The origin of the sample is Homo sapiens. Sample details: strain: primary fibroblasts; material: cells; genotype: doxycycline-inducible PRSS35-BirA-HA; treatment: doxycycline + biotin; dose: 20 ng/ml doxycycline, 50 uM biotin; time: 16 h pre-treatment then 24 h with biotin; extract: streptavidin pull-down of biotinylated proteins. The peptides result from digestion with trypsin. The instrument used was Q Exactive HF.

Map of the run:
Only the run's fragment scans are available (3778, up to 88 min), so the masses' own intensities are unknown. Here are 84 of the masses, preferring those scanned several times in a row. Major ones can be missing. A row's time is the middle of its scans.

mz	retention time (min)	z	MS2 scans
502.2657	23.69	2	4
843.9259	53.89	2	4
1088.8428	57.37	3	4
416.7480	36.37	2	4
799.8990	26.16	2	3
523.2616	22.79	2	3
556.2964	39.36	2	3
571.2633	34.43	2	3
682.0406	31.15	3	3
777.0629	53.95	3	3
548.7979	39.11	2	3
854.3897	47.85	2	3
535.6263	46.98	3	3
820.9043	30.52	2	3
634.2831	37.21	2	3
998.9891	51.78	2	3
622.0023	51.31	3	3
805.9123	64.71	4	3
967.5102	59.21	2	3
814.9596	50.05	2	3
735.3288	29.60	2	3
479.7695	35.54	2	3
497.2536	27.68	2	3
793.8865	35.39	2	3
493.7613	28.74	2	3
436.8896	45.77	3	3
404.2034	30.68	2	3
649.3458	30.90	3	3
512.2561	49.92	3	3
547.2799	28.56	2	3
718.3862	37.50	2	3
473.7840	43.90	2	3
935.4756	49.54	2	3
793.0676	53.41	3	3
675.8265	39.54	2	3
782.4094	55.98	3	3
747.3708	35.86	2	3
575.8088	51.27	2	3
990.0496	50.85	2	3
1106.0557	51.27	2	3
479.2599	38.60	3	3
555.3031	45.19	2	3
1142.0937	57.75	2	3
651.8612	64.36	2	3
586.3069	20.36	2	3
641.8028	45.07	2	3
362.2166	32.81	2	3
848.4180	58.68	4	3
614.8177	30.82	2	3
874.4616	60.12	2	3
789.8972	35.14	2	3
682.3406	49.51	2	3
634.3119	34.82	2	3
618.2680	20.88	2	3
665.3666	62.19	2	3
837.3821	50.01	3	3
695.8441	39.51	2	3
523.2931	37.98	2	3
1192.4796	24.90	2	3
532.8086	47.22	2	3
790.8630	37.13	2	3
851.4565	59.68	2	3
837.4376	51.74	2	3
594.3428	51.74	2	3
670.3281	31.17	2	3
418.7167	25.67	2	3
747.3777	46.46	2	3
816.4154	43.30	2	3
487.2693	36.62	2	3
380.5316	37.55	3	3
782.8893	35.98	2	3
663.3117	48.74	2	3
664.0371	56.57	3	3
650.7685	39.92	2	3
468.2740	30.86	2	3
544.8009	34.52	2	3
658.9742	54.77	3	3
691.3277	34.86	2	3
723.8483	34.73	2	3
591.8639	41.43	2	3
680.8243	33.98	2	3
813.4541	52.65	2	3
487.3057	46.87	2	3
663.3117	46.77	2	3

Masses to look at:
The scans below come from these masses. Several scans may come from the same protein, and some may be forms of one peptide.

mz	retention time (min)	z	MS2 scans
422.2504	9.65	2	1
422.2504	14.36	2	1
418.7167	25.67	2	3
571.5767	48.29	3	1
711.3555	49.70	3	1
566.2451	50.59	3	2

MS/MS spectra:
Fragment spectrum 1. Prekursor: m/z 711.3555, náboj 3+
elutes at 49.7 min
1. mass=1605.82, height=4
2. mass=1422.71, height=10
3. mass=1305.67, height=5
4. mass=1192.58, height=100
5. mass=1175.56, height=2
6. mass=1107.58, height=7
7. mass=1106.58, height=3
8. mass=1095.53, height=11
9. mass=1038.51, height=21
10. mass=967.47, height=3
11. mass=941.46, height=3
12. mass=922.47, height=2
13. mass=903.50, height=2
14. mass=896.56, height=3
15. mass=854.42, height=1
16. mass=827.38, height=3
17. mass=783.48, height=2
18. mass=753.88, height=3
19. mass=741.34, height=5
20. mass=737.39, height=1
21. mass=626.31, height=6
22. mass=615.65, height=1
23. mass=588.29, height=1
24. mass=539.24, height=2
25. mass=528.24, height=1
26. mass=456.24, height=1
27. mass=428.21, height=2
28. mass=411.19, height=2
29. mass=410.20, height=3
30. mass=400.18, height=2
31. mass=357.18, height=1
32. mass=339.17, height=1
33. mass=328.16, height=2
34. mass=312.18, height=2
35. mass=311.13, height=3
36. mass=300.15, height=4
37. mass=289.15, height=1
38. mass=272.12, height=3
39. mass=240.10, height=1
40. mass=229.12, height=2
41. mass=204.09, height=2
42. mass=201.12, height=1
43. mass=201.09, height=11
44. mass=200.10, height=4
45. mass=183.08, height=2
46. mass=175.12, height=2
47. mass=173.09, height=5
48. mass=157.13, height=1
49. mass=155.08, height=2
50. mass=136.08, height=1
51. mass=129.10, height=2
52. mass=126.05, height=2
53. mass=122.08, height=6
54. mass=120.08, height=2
Potential peptides:
1) AEAQQVEALPGPSLDQWHR: 0.99
Protein: ADP-ribosylation factor-like protein 6-interacting protein 4 (ARL6IP4, Q66PJ3)
Annotation: [(155.08, "internal PG"), (173.09, "a2"), (175.12, "y1"), (183.08, "b2-H2O"), (200.10, "internal AQ"), (201.09, "b2"), (201.12, "internal SL"), (229.12, "internal VE"), (272.12, "b3"), (300.15, "internal VEA"), (312.18, "y2"), (328.16, "internal AQQ"), (339.17, "internal PGPS"), (357.18, "internal QVE"), (400.18, "b4"), (428.21, "internal QVEA"), (528.24, "b5"), (626.31, "y4"), (741.34, "y5"), (827.38, "b8"), (854.42, "y6"), (922.47, "b9-H2O"), (941.46, "y7"), (1038.51, "y8"), (1095.53, "y9"), (1175.56, "y10-NH3"), (1192.58, "y10"), (1305.67, "y11")]

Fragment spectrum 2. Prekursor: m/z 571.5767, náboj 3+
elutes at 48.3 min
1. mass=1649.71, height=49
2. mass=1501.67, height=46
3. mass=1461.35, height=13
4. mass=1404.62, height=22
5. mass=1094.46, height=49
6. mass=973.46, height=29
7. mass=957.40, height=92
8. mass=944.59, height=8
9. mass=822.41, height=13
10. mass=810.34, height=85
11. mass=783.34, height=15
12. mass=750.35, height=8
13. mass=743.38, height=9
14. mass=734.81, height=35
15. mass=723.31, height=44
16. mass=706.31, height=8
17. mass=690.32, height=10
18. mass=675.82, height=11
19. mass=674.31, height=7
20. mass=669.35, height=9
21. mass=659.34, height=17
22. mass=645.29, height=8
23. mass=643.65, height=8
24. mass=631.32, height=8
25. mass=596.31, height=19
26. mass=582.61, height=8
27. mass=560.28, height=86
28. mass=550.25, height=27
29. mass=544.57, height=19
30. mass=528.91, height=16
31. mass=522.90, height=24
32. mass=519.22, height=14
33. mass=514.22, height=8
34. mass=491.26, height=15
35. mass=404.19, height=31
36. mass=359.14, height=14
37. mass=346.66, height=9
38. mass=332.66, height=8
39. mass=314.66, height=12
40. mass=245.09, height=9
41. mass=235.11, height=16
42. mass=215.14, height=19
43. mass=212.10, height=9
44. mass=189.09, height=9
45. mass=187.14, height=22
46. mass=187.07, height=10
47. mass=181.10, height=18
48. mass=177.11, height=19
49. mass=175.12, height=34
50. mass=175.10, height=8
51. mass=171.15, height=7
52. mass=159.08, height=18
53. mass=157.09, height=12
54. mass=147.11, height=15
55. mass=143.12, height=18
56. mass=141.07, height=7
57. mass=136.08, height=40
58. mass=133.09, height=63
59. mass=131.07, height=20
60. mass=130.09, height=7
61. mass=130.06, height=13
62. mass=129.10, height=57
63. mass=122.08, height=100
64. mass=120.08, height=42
Potential peptides:
1) M[Oxidation]PGGM[Oxidation]IHFSGFDNDR: 0.98
Protein: Inactive serine protease 35 (PRSS35, Q8N3Z0)
Annotation: [(120.08, "immonium F"), (175.12, "y1"), (181.10, "b2-CH4SO"), (212.10, "internal PGG"), (245.09, "b2"), (359.14, "b4"), (404.19, "y3"), (519.22, "y4"), (550.25, "precursor-CH4SO 3+"), (674.31, "y12-CH4SO 2+"), (706.31, "y12 2+"), (723.31, "y6"), (734.81, "y13 2+"), (783.34, "y14 2+"), (810.34, "y7"), (957.40, "y8"), (1094.46, "y9"), (1404.62, "y13-CH4SO"), (1501.67, "y14-CH4SO")]

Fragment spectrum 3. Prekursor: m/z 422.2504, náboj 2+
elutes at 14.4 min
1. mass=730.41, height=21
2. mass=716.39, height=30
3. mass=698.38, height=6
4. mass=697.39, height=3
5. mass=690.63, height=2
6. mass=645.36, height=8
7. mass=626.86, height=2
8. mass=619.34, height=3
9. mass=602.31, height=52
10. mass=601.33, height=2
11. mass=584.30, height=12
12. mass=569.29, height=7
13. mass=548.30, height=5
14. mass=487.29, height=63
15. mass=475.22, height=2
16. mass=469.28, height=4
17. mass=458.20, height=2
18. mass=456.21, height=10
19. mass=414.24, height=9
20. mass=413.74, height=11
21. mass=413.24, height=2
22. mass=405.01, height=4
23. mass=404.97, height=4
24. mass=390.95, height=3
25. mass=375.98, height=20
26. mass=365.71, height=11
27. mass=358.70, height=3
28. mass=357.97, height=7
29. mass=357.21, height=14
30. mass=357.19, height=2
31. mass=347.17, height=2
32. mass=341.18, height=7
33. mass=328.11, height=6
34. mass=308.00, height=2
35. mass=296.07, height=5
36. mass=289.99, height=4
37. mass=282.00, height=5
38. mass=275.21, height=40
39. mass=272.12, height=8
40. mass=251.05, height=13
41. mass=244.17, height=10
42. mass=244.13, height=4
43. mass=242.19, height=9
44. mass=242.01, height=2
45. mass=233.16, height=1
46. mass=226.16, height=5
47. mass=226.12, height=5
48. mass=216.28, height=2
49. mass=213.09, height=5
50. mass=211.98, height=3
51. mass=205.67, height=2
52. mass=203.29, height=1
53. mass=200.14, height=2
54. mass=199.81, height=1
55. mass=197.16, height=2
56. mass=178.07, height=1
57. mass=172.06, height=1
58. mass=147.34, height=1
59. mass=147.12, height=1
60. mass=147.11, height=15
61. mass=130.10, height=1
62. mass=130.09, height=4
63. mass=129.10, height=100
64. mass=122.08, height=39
Potential peptides:
1) LKDPDKK: 0.95
Protein: Inactive serine protease 35 (PRSS35, Q8N3Z0)
Annotation: [(129.10, "y1-H2O"), (130.09, "y1-NH3"), (147.11, "y1"), (213.09, "internal DP"), (242.19, "b2"), (244.13, "internal KD"), (275.21, "y2"), (328.11, "internal DPD"), (341.18, "internal KDP"), (357.19, "y6-NH3 2+"), (357.21, "b3"), (365.71, "y6 2+"), (413.24, "precursor-H2O 2+"), (456.21, "internal KDPD"), (469.28, "y4-H2O"), (487.29, "y4"), (569.29, "b5"), (584.30, "y5-H2O"), (602.31, "y5"), (697.39, "b6"), (730.41, "y6")]

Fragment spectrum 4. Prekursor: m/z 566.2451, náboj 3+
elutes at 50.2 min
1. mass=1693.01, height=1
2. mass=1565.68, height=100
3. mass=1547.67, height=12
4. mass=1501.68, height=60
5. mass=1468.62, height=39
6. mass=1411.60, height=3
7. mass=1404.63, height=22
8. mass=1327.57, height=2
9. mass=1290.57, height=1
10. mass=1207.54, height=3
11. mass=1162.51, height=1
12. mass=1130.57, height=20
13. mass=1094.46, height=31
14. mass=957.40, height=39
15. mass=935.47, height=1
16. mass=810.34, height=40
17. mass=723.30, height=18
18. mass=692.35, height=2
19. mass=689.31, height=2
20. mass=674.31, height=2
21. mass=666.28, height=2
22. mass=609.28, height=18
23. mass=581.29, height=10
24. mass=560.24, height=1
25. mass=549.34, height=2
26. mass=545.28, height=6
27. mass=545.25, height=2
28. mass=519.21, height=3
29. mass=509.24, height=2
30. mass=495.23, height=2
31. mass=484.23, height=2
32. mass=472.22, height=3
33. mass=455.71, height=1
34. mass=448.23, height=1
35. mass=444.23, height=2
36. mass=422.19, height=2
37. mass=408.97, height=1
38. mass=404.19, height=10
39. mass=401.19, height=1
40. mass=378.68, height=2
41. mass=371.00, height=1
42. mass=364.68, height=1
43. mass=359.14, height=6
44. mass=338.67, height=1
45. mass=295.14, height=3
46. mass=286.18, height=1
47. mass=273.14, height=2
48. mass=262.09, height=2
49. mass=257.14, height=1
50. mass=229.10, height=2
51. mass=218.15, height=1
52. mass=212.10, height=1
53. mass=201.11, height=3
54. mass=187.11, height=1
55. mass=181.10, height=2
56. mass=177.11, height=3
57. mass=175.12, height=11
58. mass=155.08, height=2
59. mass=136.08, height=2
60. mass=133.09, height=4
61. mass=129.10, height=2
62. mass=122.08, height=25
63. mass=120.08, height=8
Against scan 2, this peptide measures about 15.99 Da lighter. Recurring here: that scan's y1, y3, y4, y6, y7, y8 and y9. Moved by the same mass: that scan's b2 to 229.10.
Potential peptides:
1) MPGGM[Oxidation]IHFSGFDNDR: 0.85
2) M[Oxidation]PGGMIHFSGFDNDR: 0.10
These differ only in where the modification sits.
Protein: Inactive serine protease 35 (PRSS35, Q8N3Z0)
Annotation under the best match: [(120.08, "immonium F"), (155.08, "internal PG"), (175.12, "y1"), (201.11, "a2"), (212.10, "internal PGG"), (229.10, "b2"), (262.09, "internal GGM[Oxidation]"), (359.14, "internal PGGM[Oxidation]"), (404.19, "y3"), (472.22, "internal PGGM[Oxidation]I"), (519.21, "y4"), (560.24, "precursor-H2O 3+"), (609.28, "internal PGGM[Oxidation]IH"), (666.28, "y5"), (723.30, "y6"), (810.34, "y7"), (957.40, "y8"), (1094.46, "y9"), (1207.54, "y10"), (1404.63, "y13-CH4SO"), (1411.60, "y12"), (1468.62, "y13"), (1501.68, "y14-CH4SO"), (1547.67, "y14-H2O"), (1565.68, "y14")]

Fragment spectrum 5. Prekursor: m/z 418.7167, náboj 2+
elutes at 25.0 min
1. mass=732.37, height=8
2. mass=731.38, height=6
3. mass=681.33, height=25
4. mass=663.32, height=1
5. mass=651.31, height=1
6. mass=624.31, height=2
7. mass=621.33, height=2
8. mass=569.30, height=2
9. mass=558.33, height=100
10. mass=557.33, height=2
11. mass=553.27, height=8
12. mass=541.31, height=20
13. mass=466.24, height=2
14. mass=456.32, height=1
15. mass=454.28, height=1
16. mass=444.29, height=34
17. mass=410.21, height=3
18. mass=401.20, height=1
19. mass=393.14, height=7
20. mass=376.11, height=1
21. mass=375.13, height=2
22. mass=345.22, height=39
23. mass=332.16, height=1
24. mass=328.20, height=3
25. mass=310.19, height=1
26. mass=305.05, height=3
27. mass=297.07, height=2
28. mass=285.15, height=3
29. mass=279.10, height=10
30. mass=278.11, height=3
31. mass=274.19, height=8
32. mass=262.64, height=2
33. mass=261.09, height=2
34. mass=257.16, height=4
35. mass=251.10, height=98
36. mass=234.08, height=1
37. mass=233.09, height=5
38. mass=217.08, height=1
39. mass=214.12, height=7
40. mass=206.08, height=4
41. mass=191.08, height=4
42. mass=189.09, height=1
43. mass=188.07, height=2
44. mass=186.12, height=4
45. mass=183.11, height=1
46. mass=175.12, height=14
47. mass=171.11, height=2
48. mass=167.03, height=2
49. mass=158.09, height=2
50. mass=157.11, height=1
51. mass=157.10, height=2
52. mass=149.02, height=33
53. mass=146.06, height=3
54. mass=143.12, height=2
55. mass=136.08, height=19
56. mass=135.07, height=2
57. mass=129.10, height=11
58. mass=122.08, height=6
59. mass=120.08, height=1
Potential peptides:
1) DYNVAVR: 0.99
Protein: Inactive serine protease 35 (PRSS35, Q8N3Z0)
Annotation: [(136.08, "immonium Y"), (143.12, "internal VA-CO"), (157.11, "y1-H2O"), (158.09, "y1-NH3"), (171.11, "internal VA"), (175.12, "y1"), (186.12, "internal NV-CO"), (214.12, "internal NV"), (251.10, "a2"), (257.16, "y2-NH3"), (261.09, "b2-H2O"), (274.19, "y2"), (278.11, "internal YN"), (279.10, "b2"), (285.15, "internal NVA"), (328.20, "y3-NH3"), (345.22, "y3"), (375.13, "b3-H2O"), (376.11, "b3-NH3"), (393.14, "b3"), (444.29, "y4"), (541.31, "y5-NH3"), (558.33, "y5")]

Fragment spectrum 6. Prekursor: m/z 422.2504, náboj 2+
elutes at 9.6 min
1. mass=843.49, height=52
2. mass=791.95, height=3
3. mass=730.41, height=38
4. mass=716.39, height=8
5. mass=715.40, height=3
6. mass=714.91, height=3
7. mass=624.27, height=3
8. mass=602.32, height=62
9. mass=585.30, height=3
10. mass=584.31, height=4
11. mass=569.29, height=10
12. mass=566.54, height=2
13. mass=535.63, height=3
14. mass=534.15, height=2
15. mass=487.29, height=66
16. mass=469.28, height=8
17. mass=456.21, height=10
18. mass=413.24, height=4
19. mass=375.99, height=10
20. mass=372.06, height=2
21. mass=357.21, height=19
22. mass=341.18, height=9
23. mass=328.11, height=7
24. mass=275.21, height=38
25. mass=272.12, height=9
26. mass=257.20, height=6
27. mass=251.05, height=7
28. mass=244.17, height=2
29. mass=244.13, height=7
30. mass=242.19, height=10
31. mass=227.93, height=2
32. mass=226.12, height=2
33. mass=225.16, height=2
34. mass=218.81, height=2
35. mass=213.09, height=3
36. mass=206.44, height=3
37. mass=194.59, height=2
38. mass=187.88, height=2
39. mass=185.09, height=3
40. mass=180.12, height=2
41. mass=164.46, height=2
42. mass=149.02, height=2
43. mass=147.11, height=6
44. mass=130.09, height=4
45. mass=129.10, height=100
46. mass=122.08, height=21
Same precursor as scan 3, but 5 min earlier. Shared peaks include scan 3's b2, b3, b5, y1, y2, y4, y5 and y6.
Potential peptides:
1) LKDPDKK: 0.99
Protein: Inactive serine protease 35 (PRSS35, Q8N3Z0)
Annotation: [(129.10, "y1-H2O"), (130.09, "y1-NH3"), (147.11, "y1"), (185.09, "internal DP-CO"), (213.09, "internal DP"), (225.16, "b2-NH3"), (242.19, "b2"), (244.13, "internal KD"), (257.20, "y2-H2O"), (275.21, "y2"), (328.11, "internal DPD"), (341.18, "internal KDP"), (357.21, "b3"), (413.24, "precursor-H2O 2+"), (456.21, "internal KDPD"), (469.28, "y4-H2O"), (487.29, "y4"), (569.29, "b5"), (584.31, "y5-H2O"), (585.30, "y5-NH3"), (602.32, "y5"), (730.41, "y6"), (843.49, "precursor")]

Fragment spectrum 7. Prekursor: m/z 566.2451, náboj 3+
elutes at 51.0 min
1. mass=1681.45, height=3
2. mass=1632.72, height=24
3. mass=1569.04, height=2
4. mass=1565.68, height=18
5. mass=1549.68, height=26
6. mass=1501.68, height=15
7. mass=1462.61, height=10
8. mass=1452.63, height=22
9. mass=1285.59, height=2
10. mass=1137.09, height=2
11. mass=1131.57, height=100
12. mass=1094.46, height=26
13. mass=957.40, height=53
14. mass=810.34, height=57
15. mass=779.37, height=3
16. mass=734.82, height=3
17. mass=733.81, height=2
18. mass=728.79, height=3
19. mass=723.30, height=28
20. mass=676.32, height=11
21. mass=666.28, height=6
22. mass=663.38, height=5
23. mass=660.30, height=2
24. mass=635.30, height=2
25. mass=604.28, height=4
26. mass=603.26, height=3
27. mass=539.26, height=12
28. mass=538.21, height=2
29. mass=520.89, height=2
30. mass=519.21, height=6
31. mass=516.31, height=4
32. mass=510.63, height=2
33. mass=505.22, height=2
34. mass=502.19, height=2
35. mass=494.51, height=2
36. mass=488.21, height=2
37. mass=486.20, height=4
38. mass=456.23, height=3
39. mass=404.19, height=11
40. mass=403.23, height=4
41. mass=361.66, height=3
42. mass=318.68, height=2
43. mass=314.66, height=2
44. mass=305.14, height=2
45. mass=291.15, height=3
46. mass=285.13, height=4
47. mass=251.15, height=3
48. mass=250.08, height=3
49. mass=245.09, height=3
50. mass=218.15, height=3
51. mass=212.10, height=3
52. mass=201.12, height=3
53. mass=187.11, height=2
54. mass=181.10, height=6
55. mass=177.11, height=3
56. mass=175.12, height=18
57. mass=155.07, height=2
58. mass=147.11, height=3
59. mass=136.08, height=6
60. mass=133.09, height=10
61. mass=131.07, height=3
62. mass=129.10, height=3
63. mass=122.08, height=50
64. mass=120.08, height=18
The same precursor as scan 4. A modification may sit on another residue here, which would move the fragments between the two sites. The peaks in common include scan 4's y1, y3, y4, y5, y6, y7, y8 and y9.
Potential peptides:
1) M[Oxidation]PGGMIHFSGFDNDR: 0.70
2) MPGGM[Oxidation]IHFSGFDNDR: 0.20
3) MP[Oxidation]GGMIHFSGFDNDR: 0.05
These differ only in where the modification sits.
Protein: Inactive serine protease 35 (PRSS35, Q8N3Z0)
Annotation under the best match: [(120.08, "immonium F"), (175.12, "y1"), (181.10, "b2-CH4SO"), (212.10, "internal PGG"), (245.09, "b2"), (251.15, "internal IH"), (285.13, "internal HF"), (361.66, "b7-H2O 2+"), (404.19, "y3"), (456.23, "internal PGGMI"), (502.19, "y4-NH3"), (519.21, "y4"), (539.26, "b6-CH4SO"), (603.26, "b6"), (604.28, "y10 2+"), (666.28, "y5"), (676.32, "b7-CH4SO"), (723.30, "y6"), (810.34, "y7"), (957.40, "y8"), (1094.46, "y9"), (1452.63, "y13"), (1549.68, "y14")]

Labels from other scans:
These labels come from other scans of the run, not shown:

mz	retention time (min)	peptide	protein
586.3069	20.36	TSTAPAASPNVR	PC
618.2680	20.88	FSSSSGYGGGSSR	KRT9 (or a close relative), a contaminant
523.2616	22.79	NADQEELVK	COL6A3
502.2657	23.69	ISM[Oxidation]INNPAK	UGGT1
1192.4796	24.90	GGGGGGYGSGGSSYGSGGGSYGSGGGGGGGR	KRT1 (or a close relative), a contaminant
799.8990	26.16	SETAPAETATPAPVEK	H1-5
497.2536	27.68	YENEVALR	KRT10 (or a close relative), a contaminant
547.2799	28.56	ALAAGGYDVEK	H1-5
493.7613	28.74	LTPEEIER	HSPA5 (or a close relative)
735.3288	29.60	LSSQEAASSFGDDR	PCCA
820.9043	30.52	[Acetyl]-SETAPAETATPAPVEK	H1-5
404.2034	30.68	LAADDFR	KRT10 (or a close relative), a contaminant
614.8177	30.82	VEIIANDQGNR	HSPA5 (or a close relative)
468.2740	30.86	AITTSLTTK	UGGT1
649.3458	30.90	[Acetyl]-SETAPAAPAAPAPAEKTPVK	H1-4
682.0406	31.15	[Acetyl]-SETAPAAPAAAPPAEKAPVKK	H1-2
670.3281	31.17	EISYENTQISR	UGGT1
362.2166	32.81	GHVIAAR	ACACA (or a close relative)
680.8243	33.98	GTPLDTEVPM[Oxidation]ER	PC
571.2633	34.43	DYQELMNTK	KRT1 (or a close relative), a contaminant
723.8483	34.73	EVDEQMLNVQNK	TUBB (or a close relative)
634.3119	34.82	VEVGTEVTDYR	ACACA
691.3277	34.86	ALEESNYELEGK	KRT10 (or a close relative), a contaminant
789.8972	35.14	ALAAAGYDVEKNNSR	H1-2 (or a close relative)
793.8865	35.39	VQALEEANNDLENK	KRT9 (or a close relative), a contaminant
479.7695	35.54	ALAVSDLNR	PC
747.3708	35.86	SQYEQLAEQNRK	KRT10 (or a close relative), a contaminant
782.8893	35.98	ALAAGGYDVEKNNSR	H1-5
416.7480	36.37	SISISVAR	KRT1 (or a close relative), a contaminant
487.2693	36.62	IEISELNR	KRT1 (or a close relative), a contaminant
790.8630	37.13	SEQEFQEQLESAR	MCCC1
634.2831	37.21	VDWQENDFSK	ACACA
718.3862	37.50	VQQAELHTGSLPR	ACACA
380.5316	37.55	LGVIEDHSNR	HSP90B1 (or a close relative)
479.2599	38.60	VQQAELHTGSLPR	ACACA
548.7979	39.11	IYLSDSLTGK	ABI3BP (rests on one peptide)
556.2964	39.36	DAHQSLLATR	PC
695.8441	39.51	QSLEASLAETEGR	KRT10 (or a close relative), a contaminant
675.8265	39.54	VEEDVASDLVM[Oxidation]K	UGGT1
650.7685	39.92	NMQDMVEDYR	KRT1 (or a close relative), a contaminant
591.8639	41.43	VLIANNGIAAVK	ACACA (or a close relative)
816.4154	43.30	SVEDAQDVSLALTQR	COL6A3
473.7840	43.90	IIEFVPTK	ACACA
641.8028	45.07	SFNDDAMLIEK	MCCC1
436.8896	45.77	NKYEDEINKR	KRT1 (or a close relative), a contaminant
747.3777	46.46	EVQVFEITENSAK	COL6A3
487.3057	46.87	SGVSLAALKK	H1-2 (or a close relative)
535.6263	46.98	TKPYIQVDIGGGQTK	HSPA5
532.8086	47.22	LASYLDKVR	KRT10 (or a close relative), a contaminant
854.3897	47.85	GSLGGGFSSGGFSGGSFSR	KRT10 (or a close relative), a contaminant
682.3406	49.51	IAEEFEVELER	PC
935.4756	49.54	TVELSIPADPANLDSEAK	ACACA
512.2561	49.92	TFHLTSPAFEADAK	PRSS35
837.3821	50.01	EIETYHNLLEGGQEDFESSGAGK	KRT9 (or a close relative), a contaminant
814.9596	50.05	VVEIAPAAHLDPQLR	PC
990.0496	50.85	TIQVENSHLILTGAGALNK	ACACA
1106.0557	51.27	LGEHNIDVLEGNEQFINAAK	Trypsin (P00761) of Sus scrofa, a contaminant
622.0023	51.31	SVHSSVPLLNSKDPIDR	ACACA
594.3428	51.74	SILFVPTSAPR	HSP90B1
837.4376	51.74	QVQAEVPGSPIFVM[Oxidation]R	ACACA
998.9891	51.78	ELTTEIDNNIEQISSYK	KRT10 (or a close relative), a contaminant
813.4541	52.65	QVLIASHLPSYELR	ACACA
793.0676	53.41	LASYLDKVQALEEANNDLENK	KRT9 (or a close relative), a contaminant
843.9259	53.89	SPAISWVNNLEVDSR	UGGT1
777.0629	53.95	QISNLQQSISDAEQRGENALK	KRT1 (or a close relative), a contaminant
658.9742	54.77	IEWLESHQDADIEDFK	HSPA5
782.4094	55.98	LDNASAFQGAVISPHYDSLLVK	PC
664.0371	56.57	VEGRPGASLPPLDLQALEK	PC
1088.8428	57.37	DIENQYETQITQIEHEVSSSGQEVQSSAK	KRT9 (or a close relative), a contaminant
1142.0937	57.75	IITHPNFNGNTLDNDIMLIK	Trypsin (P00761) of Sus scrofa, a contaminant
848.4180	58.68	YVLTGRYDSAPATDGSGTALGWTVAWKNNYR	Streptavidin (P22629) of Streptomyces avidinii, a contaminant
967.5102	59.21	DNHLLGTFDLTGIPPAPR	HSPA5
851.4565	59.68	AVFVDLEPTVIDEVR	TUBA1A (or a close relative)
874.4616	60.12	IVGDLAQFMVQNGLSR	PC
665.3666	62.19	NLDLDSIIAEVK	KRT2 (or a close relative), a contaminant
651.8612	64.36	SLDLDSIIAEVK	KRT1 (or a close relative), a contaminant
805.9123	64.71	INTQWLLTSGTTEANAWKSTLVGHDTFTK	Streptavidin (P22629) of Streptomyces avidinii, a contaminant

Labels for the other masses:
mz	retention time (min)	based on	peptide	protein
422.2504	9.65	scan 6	LKDPDKK	PRSS35
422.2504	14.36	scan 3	LKDPDKK	PRSS35
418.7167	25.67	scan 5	DYNVAVR	PRSS35
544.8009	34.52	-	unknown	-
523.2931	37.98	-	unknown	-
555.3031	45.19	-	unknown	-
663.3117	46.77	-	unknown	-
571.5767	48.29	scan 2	M[Oxidation]PGGM[Oxidation]IHFSGFDNDR	PRSS35
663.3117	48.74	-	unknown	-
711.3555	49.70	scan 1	AEAQQVEALPGPSLDQWHR	ARL6IP4
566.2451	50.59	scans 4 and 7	MPGGM[Oxidation]IHFSGFDNDR (site uncertain)	PRSS35
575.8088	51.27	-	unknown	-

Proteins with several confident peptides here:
- Scans 2, 3, 4, 5, 6 and 7: 3 peptides of Inactive serine protease 35 (PRSS35, Q8N3Z0). These scans cover residues 302-316, 354-360 and 384-390 of its 413 residues.